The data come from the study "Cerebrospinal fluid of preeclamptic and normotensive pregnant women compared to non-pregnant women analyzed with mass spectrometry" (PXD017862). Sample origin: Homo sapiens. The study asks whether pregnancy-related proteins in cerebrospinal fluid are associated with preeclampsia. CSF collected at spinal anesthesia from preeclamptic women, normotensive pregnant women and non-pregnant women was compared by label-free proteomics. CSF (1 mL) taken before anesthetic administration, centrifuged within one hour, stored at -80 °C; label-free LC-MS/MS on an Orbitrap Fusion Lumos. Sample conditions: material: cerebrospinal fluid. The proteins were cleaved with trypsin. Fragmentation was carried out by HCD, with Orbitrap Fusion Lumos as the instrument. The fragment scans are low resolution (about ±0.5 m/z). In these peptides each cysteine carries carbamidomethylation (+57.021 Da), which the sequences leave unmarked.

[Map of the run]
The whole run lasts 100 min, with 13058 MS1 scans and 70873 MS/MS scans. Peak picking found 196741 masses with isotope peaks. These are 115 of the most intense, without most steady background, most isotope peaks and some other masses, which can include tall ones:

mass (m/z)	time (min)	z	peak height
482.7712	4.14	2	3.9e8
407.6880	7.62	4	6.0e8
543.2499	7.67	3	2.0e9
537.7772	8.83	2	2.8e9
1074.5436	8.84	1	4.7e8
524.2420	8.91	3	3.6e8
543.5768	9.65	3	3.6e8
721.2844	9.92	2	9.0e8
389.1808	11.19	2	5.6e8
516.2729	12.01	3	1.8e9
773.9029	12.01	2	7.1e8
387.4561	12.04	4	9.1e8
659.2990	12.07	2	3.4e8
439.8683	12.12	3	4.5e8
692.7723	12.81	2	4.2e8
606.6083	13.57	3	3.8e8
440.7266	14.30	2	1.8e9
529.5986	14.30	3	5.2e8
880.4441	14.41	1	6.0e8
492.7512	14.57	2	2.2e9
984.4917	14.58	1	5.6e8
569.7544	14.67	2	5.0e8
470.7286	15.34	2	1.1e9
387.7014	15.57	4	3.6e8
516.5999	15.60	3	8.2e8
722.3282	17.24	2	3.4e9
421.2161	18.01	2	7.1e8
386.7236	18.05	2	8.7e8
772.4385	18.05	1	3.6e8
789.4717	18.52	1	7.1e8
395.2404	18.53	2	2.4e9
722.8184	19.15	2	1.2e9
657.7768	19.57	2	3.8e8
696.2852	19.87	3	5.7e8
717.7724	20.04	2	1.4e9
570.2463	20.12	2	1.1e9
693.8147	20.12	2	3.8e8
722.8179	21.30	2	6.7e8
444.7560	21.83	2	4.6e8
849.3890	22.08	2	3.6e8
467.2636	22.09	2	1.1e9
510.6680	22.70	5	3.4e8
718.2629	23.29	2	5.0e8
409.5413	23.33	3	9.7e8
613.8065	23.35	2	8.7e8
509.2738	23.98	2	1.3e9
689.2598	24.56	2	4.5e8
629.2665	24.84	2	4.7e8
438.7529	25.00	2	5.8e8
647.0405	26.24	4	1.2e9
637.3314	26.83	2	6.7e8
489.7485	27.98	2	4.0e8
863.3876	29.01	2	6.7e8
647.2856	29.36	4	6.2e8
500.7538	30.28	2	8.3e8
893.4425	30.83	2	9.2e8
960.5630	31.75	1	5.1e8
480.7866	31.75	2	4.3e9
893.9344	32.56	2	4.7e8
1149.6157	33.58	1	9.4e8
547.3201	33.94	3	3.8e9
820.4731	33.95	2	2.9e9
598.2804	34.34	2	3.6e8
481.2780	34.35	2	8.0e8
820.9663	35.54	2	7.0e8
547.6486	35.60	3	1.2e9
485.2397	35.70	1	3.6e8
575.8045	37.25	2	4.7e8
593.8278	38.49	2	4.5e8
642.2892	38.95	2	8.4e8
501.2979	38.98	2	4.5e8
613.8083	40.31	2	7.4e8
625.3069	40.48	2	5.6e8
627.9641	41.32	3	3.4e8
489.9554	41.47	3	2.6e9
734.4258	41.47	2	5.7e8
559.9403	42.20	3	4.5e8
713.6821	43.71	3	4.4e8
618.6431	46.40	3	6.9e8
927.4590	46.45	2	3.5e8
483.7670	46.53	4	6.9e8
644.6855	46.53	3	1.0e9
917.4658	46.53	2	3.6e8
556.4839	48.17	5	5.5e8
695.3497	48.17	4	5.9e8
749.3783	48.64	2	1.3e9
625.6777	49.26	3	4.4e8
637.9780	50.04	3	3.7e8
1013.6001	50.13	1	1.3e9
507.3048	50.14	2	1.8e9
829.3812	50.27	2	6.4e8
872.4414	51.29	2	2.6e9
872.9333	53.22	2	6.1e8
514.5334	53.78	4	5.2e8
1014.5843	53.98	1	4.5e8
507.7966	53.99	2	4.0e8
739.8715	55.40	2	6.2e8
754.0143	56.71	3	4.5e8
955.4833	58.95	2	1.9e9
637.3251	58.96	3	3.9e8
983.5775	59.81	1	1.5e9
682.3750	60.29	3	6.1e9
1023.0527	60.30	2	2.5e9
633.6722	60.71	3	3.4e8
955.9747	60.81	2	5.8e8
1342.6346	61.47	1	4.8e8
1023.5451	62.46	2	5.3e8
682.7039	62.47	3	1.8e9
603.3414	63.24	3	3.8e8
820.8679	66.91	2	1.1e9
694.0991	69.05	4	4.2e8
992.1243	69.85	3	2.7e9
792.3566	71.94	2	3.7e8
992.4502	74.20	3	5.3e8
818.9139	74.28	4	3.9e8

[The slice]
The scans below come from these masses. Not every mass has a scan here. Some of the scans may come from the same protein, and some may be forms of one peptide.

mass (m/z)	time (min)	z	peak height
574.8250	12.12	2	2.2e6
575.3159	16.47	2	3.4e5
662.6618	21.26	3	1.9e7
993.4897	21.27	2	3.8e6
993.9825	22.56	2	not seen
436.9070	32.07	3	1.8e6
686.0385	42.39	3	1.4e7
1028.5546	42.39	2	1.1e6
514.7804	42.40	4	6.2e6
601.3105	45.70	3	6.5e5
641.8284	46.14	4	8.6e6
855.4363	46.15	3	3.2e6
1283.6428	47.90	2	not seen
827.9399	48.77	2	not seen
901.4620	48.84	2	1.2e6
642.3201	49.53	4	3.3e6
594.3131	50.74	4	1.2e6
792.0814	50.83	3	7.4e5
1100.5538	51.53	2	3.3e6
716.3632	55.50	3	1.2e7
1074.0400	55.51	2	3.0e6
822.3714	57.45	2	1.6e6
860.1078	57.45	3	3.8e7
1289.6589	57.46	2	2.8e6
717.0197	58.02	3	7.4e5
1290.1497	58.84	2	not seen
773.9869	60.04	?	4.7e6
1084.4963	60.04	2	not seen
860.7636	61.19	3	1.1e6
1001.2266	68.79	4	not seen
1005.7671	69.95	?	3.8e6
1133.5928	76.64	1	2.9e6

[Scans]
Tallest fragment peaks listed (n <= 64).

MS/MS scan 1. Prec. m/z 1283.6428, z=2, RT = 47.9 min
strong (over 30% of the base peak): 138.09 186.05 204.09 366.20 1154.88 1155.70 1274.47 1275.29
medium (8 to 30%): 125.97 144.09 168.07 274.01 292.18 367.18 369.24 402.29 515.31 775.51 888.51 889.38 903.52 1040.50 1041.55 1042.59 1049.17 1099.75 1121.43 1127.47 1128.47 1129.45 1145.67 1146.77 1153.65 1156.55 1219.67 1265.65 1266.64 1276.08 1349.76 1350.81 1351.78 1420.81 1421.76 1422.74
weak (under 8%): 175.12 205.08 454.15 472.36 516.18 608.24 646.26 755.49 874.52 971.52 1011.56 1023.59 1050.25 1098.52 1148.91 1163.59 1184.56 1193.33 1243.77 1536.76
Rank 1: QKPDGVFQ[Deamidated]EDAPVIHQEMIGGLR with an M+1 precursor (prob. 0.85)
Peak annotations: 175.12 is y1; 402.29 is y4; 515.31 is y5; 646.26 is y6; 775.51 is y7; 903.52 is y8; 1040.50 is y9; 1153.65 is y10; 1349.76 is y12; 1420.81 is y13; 1049.17 is y19^2; 1154.88 is y21^2; 1145.67 is b10; 1023.59 is y9-NH3; 888.51 is y16-H2O^2; 1011.56 is y18-H2O^2; 608.24 is b6-NH3; 755.49 is b7-NH3; 1127.47 is b10-H2O; 1274.47 is prec-H2O^2; 1041.55 is y9 M+1

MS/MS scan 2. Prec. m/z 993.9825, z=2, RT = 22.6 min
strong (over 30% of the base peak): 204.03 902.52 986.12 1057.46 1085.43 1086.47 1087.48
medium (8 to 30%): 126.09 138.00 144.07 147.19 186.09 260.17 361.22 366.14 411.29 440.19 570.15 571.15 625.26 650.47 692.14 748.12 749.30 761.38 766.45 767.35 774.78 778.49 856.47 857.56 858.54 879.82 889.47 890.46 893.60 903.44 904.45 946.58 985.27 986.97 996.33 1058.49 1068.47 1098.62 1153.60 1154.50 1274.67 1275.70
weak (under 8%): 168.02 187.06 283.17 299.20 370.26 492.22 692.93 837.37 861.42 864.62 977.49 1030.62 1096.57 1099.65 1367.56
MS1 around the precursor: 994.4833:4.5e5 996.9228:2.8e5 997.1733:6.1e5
Rank 1: SGQ[Deamidated]SEDRQPVPGQQMTLK (prob. 0.90)
Peak annotations: 147.19 is y1; 260.17 is y2; 492.22 is y4; 902.52 is y8; 1098.62 is y10; 692.14 is y12^2; 761.38 is b7; 889.47 is b8; 1085.43 is b10; 1367.56 is b13; 864.62 is b16^2; 1068.47 is b10-NH3; 861.42 is a8; 361.22 is b4 or y3; 985.27 is prec-H2O^2; 890.46 is b8 M+1; 903.44 is y8 M+1; 1086.47 is b10 M+1; 1099.65 is y10 M+1

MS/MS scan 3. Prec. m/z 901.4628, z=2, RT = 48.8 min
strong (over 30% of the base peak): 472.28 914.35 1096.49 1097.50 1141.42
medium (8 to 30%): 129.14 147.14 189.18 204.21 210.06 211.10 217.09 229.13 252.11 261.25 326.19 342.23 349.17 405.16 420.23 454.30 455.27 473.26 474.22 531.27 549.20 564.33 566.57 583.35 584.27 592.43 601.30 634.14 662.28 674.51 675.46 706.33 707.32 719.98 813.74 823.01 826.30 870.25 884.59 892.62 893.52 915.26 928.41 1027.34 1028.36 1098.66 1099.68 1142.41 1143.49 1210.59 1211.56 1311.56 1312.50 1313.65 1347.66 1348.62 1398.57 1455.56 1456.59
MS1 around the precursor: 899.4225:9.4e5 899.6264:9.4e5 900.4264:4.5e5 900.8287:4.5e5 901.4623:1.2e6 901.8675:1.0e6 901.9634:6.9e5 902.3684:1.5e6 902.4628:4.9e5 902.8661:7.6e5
Rank 1: no reliable match

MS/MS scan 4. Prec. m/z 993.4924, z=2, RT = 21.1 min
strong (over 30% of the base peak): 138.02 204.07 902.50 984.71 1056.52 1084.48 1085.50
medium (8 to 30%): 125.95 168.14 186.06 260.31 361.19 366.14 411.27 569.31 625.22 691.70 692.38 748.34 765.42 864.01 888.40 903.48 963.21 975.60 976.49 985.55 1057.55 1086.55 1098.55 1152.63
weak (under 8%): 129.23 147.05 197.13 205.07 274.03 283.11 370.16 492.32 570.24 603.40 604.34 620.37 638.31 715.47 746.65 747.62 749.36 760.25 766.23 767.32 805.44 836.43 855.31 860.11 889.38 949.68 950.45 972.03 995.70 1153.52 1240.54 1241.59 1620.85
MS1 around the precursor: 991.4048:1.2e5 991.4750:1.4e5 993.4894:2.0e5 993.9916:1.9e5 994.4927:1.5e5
Compared with scan 2, this peptide measures about 0.98 Da lighter. The peaks in common include that scan's y1, y2, y4, y8, y10 and y12^2.
Rank 1: SGQSEDRQPVPGQQMTLK (prob. 0.99)
Peak annotations: 147.05 is y1; 260.31 is y2; 361.19 is y3; 492.32 is y4; 620.37 is y5; 748.34 is y6; 805.44 is y7; 902.50 is y8; 1098.55 is y10; 691.70 is y12^2; 950.45 is y17^2; 604.34 is b6; 760.25 is b7; 888.40 is b8; 1084.48 is b10; 864.01 is b16^2; 129.23 is y1-H2O; 603.40 is y5-NH3; 1056.52 is a10; 984.71 is prec-H2O^2; 889.38 is b8 M+1; 903.48 is y8 M+1; 1085.50 is b10 M+1

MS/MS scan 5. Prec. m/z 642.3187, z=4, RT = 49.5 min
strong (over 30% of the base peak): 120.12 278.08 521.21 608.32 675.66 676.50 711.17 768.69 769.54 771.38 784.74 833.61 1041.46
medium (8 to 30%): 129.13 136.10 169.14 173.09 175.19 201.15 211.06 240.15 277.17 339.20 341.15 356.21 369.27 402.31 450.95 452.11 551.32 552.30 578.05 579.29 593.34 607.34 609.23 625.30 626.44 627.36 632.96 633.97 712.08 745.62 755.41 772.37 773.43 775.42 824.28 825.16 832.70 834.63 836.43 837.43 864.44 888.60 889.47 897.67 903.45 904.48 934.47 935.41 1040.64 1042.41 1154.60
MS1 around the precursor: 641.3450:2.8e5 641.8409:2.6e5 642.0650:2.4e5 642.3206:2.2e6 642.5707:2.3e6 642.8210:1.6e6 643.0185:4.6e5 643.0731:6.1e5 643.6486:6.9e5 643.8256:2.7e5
Rank 1: QKPDGVFQ[Deamidated]EDAPVIHQ[Deamidated]EMIGGLR (prob. 0.60); alternatively Q[Deamidated]KPDGVFQEDAPVIHQ[Deamidated]EMIGGLR (prob. 0.40)
These differ only in where the modification sits.
Peak annotations, taking the likeliest candidate: 175.19 is y1; 173.09 is y3^2; 402.31 is y4; 775.42 is y7; 904.48 is y8; 1041.46 is y9; 521.21 is y9^2; 1154.60 is y10; 578.05 is y10^2; 675.66 is y12^2; 711.17 is y13^2; 768.69 is y14^2; 833.61 is y15^2; 129.13 is b2^2; 625.30 is b6; 240.15 is b2-NH3; 452.11 is b4-NH3; 607.34 is b6-H2O; 755.41 is b7-NH3; 608.32 is b6-NH3 or b11^2; 120.12 is imm. F; 1042.41 is y9 M+1

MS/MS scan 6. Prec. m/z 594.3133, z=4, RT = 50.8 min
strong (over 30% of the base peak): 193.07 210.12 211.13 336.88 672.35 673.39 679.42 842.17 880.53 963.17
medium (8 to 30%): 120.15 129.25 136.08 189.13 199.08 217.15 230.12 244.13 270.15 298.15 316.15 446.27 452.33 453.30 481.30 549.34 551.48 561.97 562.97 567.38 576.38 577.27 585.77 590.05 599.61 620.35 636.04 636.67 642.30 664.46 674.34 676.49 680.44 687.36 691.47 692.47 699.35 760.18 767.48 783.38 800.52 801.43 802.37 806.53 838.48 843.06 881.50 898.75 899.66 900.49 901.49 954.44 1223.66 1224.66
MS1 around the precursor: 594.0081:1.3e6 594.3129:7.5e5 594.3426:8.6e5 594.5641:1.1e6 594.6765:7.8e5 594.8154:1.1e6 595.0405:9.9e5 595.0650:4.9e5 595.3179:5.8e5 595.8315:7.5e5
Rank 1: GYTQQ[Deamidated]LAFRQPSSAFAAFVKR (prob. 0.40); alternatively GYTQ[Deamidated]QLAFRQPSSAFAAFVKR (prob. 0.05)
These differ only in where the modification sits.
Peak annotations, taking the likeliest candidate: 549.34 is y4; 620.35 is y5; 691.47 is y6; 838.48 is y7; 806.53 is y14^2; 842.17 is y15^2; 898.75 is y16^2; 599.61 is y16^3; 963.17 is y17^2; 193.07 is a2; 590.05 is prec-H2O^4; 120.15 is imm. F; 136.08 is imm. Y

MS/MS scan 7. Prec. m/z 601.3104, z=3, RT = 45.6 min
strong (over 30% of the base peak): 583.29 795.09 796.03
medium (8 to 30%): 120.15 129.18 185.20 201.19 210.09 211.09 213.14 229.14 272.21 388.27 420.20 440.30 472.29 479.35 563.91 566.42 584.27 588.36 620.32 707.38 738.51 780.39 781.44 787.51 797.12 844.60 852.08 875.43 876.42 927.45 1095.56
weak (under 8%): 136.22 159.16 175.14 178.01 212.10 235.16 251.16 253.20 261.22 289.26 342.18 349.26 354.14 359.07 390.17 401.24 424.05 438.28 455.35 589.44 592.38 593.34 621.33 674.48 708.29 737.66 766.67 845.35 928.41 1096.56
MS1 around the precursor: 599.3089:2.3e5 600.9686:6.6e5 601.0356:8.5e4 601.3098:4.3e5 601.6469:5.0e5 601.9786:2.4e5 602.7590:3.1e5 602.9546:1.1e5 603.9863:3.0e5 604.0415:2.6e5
Rank 1: VELLHN[Deamidated]PAFCSLATTK (prob. 0.95)
Peak annotations: 349.26 is y3; 175.14 is y3^2; 420.20 is y4; 620.32 is y6; 780.39 is y7; 927.45 is y8; 1095.56 is y10; 674.48 is y12^2; 787.51 is y14^2; 852.08 is y15^2; 229.14 is b2; 342.18 is b3; 592.38 is b5; 707.38 is b6; 354.14 is b6^2; 875.43 is b8; 129.18 is y1-H2O; 201.19 is a2; 120.15 is imm. F; 621.33 is y6 M+1; 708.29 is b6 M+1; 781.44 is y7 M+1; 876.42 is b8 M+1; 928.41 is y8 M+1; 1096.56 is y10 M+1

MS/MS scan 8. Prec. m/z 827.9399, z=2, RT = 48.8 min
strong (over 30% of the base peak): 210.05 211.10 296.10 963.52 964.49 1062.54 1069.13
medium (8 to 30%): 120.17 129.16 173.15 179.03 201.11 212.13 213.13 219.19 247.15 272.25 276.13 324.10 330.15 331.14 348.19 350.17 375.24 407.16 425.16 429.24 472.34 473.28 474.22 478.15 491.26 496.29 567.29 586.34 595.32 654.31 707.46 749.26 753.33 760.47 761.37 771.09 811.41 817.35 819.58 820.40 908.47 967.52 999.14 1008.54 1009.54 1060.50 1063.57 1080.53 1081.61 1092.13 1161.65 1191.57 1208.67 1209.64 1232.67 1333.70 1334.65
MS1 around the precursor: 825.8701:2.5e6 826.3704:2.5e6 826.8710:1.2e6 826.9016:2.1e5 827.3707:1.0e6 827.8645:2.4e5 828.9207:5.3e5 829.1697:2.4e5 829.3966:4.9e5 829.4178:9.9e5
Rank 1: FVTVQATFGTQ[Deamidated]VVEK (prob. 0.95)
Peak annotations: 276.13 is y2; 375.24 is y3; 474.22 is y4; 908.47 is y8; 1080.53 is y10; 1208.67 is y11; 654.31 is y12^2; 247.15 is b2; 348.19 is b3; 129.16 is y1-H2O; 586.34 is y5-NH3; 1191.57 is y11-NH3; 330.15 is b3-H2O; 429.24 is b4-H2O; 219.19 is a2; 1081.61 is y10 M+1

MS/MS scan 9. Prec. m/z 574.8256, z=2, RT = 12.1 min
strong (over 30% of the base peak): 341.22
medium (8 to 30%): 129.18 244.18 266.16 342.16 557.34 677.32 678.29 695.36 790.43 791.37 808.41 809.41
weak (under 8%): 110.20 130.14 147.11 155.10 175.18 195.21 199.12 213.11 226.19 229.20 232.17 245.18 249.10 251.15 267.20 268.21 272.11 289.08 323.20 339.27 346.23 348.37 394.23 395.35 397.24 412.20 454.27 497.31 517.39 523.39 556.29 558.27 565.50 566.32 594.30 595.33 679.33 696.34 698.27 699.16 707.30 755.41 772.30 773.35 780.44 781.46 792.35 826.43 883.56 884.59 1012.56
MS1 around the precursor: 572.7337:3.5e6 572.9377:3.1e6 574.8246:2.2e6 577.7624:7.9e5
Rank 1: HQQTVTIPPK (prob. 0.99)
Peak annotations: 147.11 is y1; 244.18 is y2; 341.22 is y3; 454.27 is y4; 755.41 is y7; 883.56 is y8; 266.16 is b2; 394.23 is b3; 594.30 is b5; 695.36 is b6; 808.41 is b7; 129.18 is y1-H2O; 226.19 is y2-H2O; 323.20 is y3-H2O; 249.10 is b2-NH3; 677.32 is b6-H2O; 790.43 is b7-H2O; 791.37 is b7-NH3; 780.44 is a7; 792.35 is b7-NH3 M+1

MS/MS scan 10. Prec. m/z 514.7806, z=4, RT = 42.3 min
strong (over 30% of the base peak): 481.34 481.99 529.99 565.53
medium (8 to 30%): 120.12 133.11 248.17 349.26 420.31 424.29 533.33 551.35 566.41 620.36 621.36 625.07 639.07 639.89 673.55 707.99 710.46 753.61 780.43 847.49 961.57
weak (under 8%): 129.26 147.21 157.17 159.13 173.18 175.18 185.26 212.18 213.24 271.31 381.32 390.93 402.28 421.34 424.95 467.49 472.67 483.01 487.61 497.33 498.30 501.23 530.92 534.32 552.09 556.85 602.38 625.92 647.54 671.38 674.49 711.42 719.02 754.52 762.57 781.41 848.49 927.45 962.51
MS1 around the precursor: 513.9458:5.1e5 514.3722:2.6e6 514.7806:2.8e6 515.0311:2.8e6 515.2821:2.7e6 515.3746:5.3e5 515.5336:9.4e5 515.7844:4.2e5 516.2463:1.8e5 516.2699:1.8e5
Relative to scan 7, the neutral mass is about 254.18 Da heavier. Recurring here: that scan's y3, y3^2, y4, y6, y7 and y8. Moved by the same mass, divided by the ion's charge: that scan's b6 to 961.57 (b8 here), b6^2 to 481.34 (b8^2 here).
Rank 1: VRVELLHNPAFCSLATTK (prob. 0.99)
Peak annotations: 147.21 is y1; 248.17 is y2; 349.26 is y3; 175.18 is y3^2; 420.31 is y4; 533.33 is y5; 620.36 is y6; 780.43 is y7; 927.45 is y8; 710.46 is b6; 847.49 is b7; 424.29 is b7^2; 961.57 is b8; 481.34 is b8^2; 529.99 is b9^2; 565.53 is b10^2; 639.07 is b11^2; 719.02 is b12^2; 402.28 is y4-H2O; 602.38 is y6-H2O; 753.61 is b13-H2O^2; 120.12 is imm. F; 421.34 is y4 M+1; 534.32 is y5 M+1; 621.36 is y6 M+1; 711.42 is b6 M+1; 781.41 is y7 M+1; 848.49 is b7 M+1; 962.51 is b8 M+1

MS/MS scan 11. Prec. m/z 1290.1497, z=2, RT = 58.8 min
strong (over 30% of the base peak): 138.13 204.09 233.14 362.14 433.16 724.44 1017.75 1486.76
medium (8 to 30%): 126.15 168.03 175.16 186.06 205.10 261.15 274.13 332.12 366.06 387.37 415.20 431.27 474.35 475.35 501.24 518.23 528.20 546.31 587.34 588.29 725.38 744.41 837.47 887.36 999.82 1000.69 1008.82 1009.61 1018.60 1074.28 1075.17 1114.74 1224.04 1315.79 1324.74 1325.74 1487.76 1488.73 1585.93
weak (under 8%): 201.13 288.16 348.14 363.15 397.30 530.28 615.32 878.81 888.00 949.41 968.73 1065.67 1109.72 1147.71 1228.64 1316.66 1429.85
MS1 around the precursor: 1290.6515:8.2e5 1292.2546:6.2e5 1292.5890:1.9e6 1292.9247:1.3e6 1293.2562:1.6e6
Rank 1: TMQ[Deamidated]ALPYSTVGNSNNYLHLSVLR (prob. 0.99)
Peak annotations: 175.16 is y1; 288.16 is y2; 387.37 is y3; 474.35 is y4; 587.34 is y5; 724.44 is y6; 837.47 is y7; 1000.69 is y8; 1114.74 is y9; 1228.64 is y10; 1315.79 is y11; 1429.85 is y12; 1486.76 is y13; 1585.93 is y14; 887.36 is y16^2; 1017.75 is y18^2; 1074.28 is y19^2; 1109.72 is y20^2; 233.14 is b2; 362.14 is b3; 433.16 is b4; 546.31 is b5; 415.20 is b4-H2O; 528.20 is b5-H2O; 518.23 is a5; 615.32 is a6; 363.15 is b3 M+1; 475.35 is y4 M+1; 725.38 is y6 M+1; 1316.66 is y11 M+1; 1487.76 is y13 M+1

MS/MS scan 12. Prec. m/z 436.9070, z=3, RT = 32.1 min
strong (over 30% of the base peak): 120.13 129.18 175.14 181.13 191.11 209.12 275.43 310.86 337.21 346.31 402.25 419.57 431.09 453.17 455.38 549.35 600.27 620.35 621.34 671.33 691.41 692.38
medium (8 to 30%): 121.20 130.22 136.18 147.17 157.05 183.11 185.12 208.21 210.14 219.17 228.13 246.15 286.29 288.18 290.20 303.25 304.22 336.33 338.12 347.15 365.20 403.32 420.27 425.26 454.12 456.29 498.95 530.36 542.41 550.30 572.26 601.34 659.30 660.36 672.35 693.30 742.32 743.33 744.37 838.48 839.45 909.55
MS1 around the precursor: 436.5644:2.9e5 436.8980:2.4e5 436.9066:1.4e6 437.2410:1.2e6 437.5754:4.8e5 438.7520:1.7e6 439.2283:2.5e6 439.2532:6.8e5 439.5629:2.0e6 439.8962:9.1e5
Rank 1: QPSSAFAAFVKR (prob. 0.99)
Peak annotations: 175.14 is y1; 303.25 is y2; 402.25 is y3; 549.35 is y4; 620.35 is y5; 310.86 is y5^2; 691.41 is y6; 346.31 is y6^2; 838.48 is y7; 419.57 is y7^2; 909.55 is y8; 455.38 is y8^2; 498.95 is y9^2; 542.41 is y10^2; 209.12 is b2-NH3; 453.17 is b5-H2O; 336.33 is b7-H2O^2; 742.32 is b8-H2O; 157.05 is y1-H2O or b3^2; 431.09 is prec-H2O^3; 120.13 is imm. F; 403.32 is y3 M+1; 454.12 is b5-H2O M+1; 550.30 is y4 M+1; 621.34 is y5 M+1; 692.38 is y6 M+1; 839.45 is y7 M+1

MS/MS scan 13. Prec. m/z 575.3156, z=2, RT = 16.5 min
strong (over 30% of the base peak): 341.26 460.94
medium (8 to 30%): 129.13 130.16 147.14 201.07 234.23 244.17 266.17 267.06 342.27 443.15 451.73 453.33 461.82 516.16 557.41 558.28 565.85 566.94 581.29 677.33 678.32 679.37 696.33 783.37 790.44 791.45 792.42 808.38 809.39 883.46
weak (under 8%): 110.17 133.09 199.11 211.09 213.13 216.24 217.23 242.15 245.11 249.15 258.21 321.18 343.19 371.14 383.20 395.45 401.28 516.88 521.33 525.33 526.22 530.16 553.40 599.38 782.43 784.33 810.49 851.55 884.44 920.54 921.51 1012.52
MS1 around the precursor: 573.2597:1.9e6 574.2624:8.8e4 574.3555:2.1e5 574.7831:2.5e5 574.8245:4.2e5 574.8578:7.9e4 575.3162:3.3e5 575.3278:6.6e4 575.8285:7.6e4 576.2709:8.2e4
Relative to scan 9, the neutral mass is about 0.98 Da heavier. Shared peaks include that scan's b2, y1, y2 and y3.
Rank 1: HQQ[Deamidated]TVTIPPK (prob. 0.65); alternatively HQ[Deamidated]QTVTIPPK (prob. 0.35)
These differ only in where the modification sits.
Peak annotations, taking the likeliest candidate: 147.14 is y1; 244.17 is y2; 341.26 is y3; 1012.52 is y9; 266.17 is b2; 696.33 is b6; 809.39 is b7; 129.13 is y1-H2O; 249.15 is b2-NH3; 678.32 is b6-H2O; 679.37 is b6-H2O M+1; 810.49 is b7 M+1

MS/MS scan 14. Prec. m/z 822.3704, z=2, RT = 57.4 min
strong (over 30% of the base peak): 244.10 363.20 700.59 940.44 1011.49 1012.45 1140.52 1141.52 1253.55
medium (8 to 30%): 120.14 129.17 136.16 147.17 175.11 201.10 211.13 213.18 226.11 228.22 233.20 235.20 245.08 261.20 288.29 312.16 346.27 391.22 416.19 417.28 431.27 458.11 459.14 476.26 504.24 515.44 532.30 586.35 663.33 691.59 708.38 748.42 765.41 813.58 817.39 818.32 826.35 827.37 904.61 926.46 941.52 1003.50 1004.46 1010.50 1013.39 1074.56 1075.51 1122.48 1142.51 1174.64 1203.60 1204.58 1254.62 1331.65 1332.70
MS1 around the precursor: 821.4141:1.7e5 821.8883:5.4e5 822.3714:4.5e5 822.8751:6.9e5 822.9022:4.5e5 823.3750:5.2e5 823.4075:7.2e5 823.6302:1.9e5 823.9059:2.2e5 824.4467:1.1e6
Rank 1: AGDFLEANYMN[Deamidated]LQ[Deamidated]R (prob. 0.99)
Peak annotations: 175.11 is y1; 417.28 is y3; 532.30 is y4; 663.33 is y5; 826.35 is y6; 940.44 is y7; 1011.49 is y8; 1140.52 is y9; 1253.55 is y10; 129.17 is b2; 244.10 is b3; 391.22 is b4; 504.24 is b5; 818.32 is b8; 1122.48 is y9-H2O; 226.11 is b3-H2O; 363.20 is a4; 476.26 is a5; 813.58 is prec-H2O^2; 120.14 is imm. F; 136.16 is imm. Y; 827.37 is y6 M+1; 941.52 is y7 M+1; 1012.45 is y8 M+1; 1141.52 is y9 M+1; 1254.62 is y10 M+1

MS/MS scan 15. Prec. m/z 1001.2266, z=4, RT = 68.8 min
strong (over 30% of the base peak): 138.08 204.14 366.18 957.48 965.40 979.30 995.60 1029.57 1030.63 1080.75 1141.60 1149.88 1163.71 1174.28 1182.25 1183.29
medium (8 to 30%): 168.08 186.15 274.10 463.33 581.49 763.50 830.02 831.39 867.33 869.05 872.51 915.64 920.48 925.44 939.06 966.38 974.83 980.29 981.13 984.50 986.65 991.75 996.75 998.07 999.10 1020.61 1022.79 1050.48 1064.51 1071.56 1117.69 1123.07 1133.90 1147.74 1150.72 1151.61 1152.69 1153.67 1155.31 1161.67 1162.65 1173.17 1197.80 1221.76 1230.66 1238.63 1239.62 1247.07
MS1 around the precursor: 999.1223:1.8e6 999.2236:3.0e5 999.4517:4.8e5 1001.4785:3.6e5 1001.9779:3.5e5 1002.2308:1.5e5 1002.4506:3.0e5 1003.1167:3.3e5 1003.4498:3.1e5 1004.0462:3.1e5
Rank 1: no peptide assigned

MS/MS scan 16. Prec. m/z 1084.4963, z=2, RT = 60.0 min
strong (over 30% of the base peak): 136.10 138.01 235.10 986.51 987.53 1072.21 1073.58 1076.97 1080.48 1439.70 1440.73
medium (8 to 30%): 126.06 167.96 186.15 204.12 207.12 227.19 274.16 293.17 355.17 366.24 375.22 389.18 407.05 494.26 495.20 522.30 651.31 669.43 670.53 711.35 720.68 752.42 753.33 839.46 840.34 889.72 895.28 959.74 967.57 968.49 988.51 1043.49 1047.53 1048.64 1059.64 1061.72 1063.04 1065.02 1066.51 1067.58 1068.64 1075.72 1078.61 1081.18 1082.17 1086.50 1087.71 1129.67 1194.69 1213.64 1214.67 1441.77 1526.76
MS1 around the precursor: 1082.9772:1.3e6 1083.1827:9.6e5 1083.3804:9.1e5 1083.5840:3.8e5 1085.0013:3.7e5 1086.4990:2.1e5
Rank 1: AYYENSPQQ[Deamidated]VFSTEFEVK with an M+1 precursor (prob. 0.80)
Peak annotations: 375.22 is y3; 522.30 is y4; 651.31 is y5; 752.42 is y6; 839.46 is y7; 986.51 is y8; 1214.67 is y10; 1439.70 is y12; 1526.76 is y13; 235.10 is b2; 207.12 is a2; 711.35 is b6-NH3 or y12-H2O^2; 136.10 is imm. Y; 753.33 is y6 M+1; 840.34 is y7 M+1; 1440.73 is y12 M+1

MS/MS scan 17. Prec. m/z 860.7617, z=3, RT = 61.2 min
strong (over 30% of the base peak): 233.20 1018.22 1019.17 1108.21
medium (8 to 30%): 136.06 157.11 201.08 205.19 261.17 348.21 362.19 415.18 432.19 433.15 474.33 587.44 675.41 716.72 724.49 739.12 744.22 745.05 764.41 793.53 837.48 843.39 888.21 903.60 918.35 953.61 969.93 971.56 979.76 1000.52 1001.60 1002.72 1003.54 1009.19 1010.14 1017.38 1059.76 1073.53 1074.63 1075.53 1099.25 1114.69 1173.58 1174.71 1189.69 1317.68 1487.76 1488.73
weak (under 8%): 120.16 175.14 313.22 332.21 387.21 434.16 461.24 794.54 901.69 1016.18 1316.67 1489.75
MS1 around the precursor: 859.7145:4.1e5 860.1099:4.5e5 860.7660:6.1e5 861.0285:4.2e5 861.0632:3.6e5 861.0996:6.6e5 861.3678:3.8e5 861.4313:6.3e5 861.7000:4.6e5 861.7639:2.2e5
Relative to scan 11, this peptide measures about 0.98 Da heavier. Recurring here: scan 11's y4, y5, y6, y7, y8, y9, y18^2 and y19^2.
Rank 1: TMQ[Deamidated]ALPYSTVGNSN[Deamidated]NYLHLSVLR (prob. 0.70); alternatively TMQ[Deamidated]ALPYSTVGN[Deamidated]SNNYLHLSVLR (prob. 0.15); alternatively TMQ[Deamidated]ALPYSTVGNSNN[Deamidated]YLHLSVLR (prob. 0.15)
These differ only in where the modification sits.
Peak annotations, taking the likeliest candidate: 175.14 is y1; 387.21 is y3; 474.33 is y4; 587.44 is y5; 724.49 is y6; 837.48 is y7; 1000.52 is y8; 1114.69 is y9; 1316.67 is y11; 1487.76 is y13; 744.22 is y13^2; 888.21 is y16^2; 969.93 is y17^2; 1018.22 is y18^2; 1074.63 is y19^2; 233.20 is b2; 362.19 is b3; 433.15 is b4; 157.11 is y1-H2O; 1009.19 is y18-H2O^2; 415.18 is b4-H2O; 205.19 is a2; 136.06 is imm. Y; 1001.60 is y8 M+1; 1488.73 is y13 M+1

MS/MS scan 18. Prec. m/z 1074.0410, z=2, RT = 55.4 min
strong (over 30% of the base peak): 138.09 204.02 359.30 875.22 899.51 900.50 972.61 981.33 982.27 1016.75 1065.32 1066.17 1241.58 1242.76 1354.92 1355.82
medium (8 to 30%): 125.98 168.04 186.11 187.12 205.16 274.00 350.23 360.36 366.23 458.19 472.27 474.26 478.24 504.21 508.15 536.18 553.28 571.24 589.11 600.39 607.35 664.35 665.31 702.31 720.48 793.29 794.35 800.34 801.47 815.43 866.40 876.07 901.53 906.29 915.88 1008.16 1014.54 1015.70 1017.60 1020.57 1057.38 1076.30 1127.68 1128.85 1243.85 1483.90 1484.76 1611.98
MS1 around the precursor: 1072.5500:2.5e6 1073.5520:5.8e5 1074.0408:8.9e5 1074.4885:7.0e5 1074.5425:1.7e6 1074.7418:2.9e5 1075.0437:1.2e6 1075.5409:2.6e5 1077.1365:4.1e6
Rank 1: DAPDHQELNLDVSLQLPSR (prob. 0.99)
Peak annotations: 359.30 is y3; 472.27 is y4; 600.39 is y5; 800.34 is y7; 899.51 is y8; 1014.54 is y9; 1127.68 is y10; 1241.58 is y11; 1354.92 is y12; 1483.90 is y13; 1611.98 is y14; 875.22 is y15^2; 981.33 is y17^2; 1016.75 is y18^2; 187.12 is b2; 536.18 is b5; 664.35 is b6; 793.29 is b7; 906.29 is b8; 1020.57 is b9; 508.15 is a5 or y9^2; 1065.32 is prec-H2O^2; 665.31 is b6 M+1; 794.35 is b7 M+1; 1015.70 is y9 M+1; 1128.85 is y10 M+1; 1242.76 is y11 M+1

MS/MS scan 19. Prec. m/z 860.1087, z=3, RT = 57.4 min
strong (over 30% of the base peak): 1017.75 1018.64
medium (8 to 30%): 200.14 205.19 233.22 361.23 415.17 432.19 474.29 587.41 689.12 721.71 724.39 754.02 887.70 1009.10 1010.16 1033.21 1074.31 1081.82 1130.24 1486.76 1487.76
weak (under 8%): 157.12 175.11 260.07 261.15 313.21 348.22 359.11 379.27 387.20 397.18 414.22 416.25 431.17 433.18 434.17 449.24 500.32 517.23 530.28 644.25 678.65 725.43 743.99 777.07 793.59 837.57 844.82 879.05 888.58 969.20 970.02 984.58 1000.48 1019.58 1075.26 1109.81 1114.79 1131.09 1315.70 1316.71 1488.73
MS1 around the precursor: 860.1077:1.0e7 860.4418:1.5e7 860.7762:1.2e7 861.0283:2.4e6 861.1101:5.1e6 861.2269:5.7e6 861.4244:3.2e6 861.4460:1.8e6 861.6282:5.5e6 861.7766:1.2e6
Relative to scan 11, this peptide measures about 0.98 Da lighter. The peaks in common include scan 11's y7, y8, y11, y13, y16^2, y18^2, y19^2 and y20^2.
Rank 1: TMQALPYSTVGNSNNYLHLSVLR (prob. 0.99)
Peak annotations: 175.11 is y1; 387.20 is y3; 474.29 is y4; 587.41 is y5; 724.39 is y6; 837.57 is y7; 1000.48 is y8; 1315.70 is y11; 1486.76 is y13; 743.99 is y13^2; 793.59 is y14^2; 887.70 is y16^2; 969.20 is y17^2; 1017.75 is y18^2; 1074.31 is y19^2; 1109.81 is y20^2; 233.22 is b2; 361.23 is b3; 432.19 is b4; 157.12 is y1-H2O; 414.22 is b4-H2O; 415.17 is b4-NH3; 205.19 is a2; 517.23 is a5; 433.18 is b4 M+1; 725.43 is y6 M+1; 1316.71 is y11 M+1; 1487.76 is y13 M+1

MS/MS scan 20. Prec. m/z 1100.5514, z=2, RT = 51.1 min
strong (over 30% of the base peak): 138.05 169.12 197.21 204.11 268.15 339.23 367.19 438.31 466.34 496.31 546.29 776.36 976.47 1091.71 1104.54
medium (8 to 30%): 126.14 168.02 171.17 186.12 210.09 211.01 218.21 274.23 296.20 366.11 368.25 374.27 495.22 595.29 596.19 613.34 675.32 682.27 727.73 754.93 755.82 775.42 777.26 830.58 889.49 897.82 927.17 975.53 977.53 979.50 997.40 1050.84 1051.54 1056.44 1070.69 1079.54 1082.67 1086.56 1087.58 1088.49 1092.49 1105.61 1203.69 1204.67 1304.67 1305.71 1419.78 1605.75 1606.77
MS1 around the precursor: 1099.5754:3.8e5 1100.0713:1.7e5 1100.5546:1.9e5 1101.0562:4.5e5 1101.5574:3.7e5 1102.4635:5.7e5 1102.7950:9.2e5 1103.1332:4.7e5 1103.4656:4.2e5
Rank 1: VPVAVQ[Deamidated]GEDTVQSLTQ[Deamidated]GDGVAK (prob. 0.98)
Peak annotations: 218.21 is y2; 374.27 is y4; 546.29 is y6; 675.32 is y7; 776.36 is y8; 889.49 is y9; 976.47 is y10; 1104.54 is y11; 1203.69 is y12; 1304.67 is y13; 1419.78 is y14; 1605.75 is y16; 197.21 is b2; 296.20 is b3; 367.19 is b4; 466.34 is b5; 595.29 is b6; 997.40 is b10; 1086.56 is y11-H2O; 1087.58 is y11-NH3; 979.50 is b10-H2O; 1079.54 is b11-NH3; 169.12 is a2; 268.15 is a3; 339.23 is a4; 438.31 is a5; 1091.71 is prec-H2O^2; 368.25 is b4 M+1; 596.19 is b6 M+1; 777.26 is y8 M+1; 977.53 is y10 M+1; 1088.49 is y11-NH3 M+1; 1105.61 is y11 M+1; 1204.67 is y12 M+1; 1305.71 is y13 M+1; 1606.77 is y16 M+1

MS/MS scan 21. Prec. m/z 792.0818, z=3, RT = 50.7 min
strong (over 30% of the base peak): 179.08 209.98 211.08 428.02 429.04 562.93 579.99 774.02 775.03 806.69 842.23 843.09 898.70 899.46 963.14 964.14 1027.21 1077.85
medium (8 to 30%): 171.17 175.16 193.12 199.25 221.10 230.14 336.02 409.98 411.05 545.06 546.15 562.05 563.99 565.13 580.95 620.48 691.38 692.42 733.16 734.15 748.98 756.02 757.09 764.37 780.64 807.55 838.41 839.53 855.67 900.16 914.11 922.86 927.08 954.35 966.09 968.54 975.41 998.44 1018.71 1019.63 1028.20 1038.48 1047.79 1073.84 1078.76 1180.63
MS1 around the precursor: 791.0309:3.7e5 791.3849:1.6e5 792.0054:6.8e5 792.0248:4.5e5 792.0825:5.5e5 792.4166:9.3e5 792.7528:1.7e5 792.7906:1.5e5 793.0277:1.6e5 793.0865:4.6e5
Compared with scan 12, this peptide measures about 1065.52 Da heavier. Shared peaks include scan 12's y1, y5, y6 and y7.
Rank 1: GYTQQ[Deamidated]LAFRQPSSAFAAFVKR (prob. 0.80); alternatively GYTQ[Deamidated]QLAFRQPSSAFAAFVKR (prob. 0.10); alternatively GYTQQLAFRQ[Deamidated]PSSAFAAFVKR (prob. 0.05)
These differ only in where the modification sits.
Peak annotations, taking the likeliest candidate: 175.16 is y1; 620.48 is y5; 691.38 is y6; 838.41 is y7; 1180.63 is y11; 806.69 is y14^2; 898.70 is y16^2; 963.14 is y17^2; 1027.21 is y18^2; 1077.85 is y19^2; 221.10 is b2; 193.12 is a2; 733.16 is y13^2 or b13^2; 842.23 is y15^2 or b15^2

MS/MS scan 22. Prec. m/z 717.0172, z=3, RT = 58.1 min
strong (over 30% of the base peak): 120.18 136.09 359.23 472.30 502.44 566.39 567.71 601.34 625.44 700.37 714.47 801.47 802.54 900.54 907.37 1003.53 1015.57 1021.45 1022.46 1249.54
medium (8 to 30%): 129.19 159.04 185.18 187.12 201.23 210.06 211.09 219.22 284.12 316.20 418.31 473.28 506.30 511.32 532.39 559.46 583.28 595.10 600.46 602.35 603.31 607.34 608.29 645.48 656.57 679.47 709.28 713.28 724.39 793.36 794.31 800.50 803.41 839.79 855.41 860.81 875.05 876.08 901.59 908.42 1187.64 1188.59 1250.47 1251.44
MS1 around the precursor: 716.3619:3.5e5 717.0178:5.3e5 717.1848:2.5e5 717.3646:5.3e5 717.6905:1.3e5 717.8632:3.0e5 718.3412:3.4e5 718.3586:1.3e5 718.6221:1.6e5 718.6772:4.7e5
Compared with scan 18, the neutral mass is about 1.96 Da heavier. Shared peaks include that scan's b2, y3 and y4.
Rank 1: DAPDHQ[Deamidated]ELNLDVSLQ[Deamidated]LPSR (prob. 0.85); alternatively DAPDHQELN[Deamidated]LDVSLQ[Deamidated]LPSR (prob. 0.10)
These differ only in where the modification sits.
Peak annotations, taking the likeliest candidate: 359.23 is y3; 472.30 is y4; 601.34 is y5; 714.47 is y6; 801.47 is y7; 900.54 is y8; 1015.57 is y9; 187.12 is b2; 284.12 is b3; 907.37 is b8; 1021.45 is b9; 511.32 is b9^2; 567.71 is b10^2; 1249.54 is b11; 625.44 is b11^2; 839.79 is b15^2; 583.28 is y5-H2O; 502.44 is b9-H2O^2; 159.04 is a2; 473.28 is y4 M+1; 602.35 is y5 M+1; 802.54 is y7 M+1; 901.59 is y8 M+1; 908.42 is b8 M+1; 1022.46 is b9 M+1; 1250.47 is b11 M+1

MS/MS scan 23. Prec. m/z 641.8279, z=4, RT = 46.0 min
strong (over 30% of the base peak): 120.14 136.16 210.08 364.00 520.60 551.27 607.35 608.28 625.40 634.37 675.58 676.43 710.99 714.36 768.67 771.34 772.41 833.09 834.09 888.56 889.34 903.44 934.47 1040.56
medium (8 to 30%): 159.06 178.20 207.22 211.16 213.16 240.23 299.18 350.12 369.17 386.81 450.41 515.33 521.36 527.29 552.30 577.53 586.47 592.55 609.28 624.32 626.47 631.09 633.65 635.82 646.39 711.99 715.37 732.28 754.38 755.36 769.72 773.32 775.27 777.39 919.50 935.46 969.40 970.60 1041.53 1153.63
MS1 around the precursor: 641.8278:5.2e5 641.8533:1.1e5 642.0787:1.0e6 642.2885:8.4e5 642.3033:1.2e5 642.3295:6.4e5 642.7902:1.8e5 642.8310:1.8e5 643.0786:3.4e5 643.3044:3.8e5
Rank 1: QKPDGVFQEDAPVIHQEMIGGLR (prob. 0.99)
Peak annotations: 515.33 is y5; 646.39 is y6; 775.27 is y7; 903.44 is y8; 1040.56 is y9; 1153.63 is y10; 577.53 is y10^2; 675.58 is y12^2; 710.99 is y13^2; 768.67 is y14^2; 833.09 is y15^2; 625.40 is b6; 386.81 is b7^2; 608.28 is b11^2; 240.23 is b2-NH3; 607.35 is b6-H2O; 755.36 is b7-NH3; 120.14 is imm. F; 1041.53 is y9 M+1

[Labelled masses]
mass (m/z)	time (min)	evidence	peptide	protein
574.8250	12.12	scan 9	HQQTVTIPPK	C3
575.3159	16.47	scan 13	HQQ[Deamidated]TVTIPPK (site uncertain)	C3
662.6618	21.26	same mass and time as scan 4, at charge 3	SGQSEDRQPVPGQQMTLK	C3
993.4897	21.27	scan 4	SGQSEDRQPVPGQQMTLK	C3
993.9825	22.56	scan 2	SGQ[Deamidated]SEDRQPVPGQQMTLK	C3
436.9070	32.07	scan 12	QPSSAFAAFVKR	C3
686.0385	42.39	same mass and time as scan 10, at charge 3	VRVELLHNPAFCSLATTK	C3
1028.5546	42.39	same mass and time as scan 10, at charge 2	VRVELLHNPAFCSLATTK	C3
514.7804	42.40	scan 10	VRVELLHNPAFCSLATTK	C3
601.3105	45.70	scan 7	VELLHN[Deamidated]PAFCSLATTK	C3
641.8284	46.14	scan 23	QKPDGVFQEDAPVIHQEMIGGLR	C3
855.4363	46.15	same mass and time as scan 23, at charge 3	QKPDGVFQEDAPVIHQEMIGGLR	C3
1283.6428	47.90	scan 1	QKPDGVFQ[Deamidated]EDAPVIHQEMIGGLR with an M+1 precursor	C3
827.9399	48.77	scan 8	FVTVQATFGTQ[Deamidated]VVEK	C3
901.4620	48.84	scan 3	not assigned	-
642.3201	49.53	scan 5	QKPDGVFQ[Deamidated]EDAPVIHQ[Deamidated]EMIGGLR (site uncertain)	C3
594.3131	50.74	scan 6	GYTQQ[Deamidated]LAFRQPSSAFAAFVKR (only a guess)	C3, if the peptide is right
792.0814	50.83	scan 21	GYTQQ[Deamidated]LAFRQPSSAFAAFVKR (site uncertain)	C3
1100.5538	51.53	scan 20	VPVAVQ[Deamidated]GEDTVQSLTQ[Deamidated]GDGVAK	C3
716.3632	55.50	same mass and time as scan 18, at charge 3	DAPDHQELNLDVSLQLPSR	C3
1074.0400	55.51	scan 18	DAPDHQELNLDVSLQLPSR	C3
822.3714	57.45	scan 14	AGDFLEANYMN[Deamidated]LQ[Deamidated]R	C3
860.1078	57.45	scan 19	TMQALPYSTVGNSNNYLHLSVLR	C3
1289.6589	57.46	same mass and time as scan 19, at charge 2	TMQALPYSTVGNSNNYLHLSVLR	C3
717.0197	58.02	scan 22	DAPDHQ[Deamidated]ELNLDVSLQ[Deamidated]LPSR (site uncertain)	C3
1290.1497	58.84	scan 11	TMQ[Deamidated]ALPYSTVGNSNNYLHLSVLR	C3
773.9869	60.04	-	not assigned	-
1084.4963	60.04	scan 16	AYYENSPQQ[Deamidated]VFSTEFEVK with an M+1 precursor (uncertain)	C3, if the peptide is right
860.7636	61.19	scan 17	TMQ[Deamidated]ALPYSTVGNSN[Deamidated]NYLHLSVLR (site uncertain)	C3
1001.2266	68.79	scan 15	not assigned	-
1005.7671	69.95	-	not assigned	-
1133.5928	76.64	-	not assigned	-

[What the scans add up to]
- Scans 1, 2, 4, 5, 7, 8, 9, 10, 11, 12, 13, 14, 17, 18, 19, 20, 21, 22 and 23: 12 peptides of Complement C3 (C3, P01024). These scans cover residues 105-119, 387-408, 440-462, 567-584, 862-879, 882-891, 1052-1072, 1112-1134, 1172-1185 and 1285-1303 of its 1663 residues. Scans 6 and 16 may belong here too.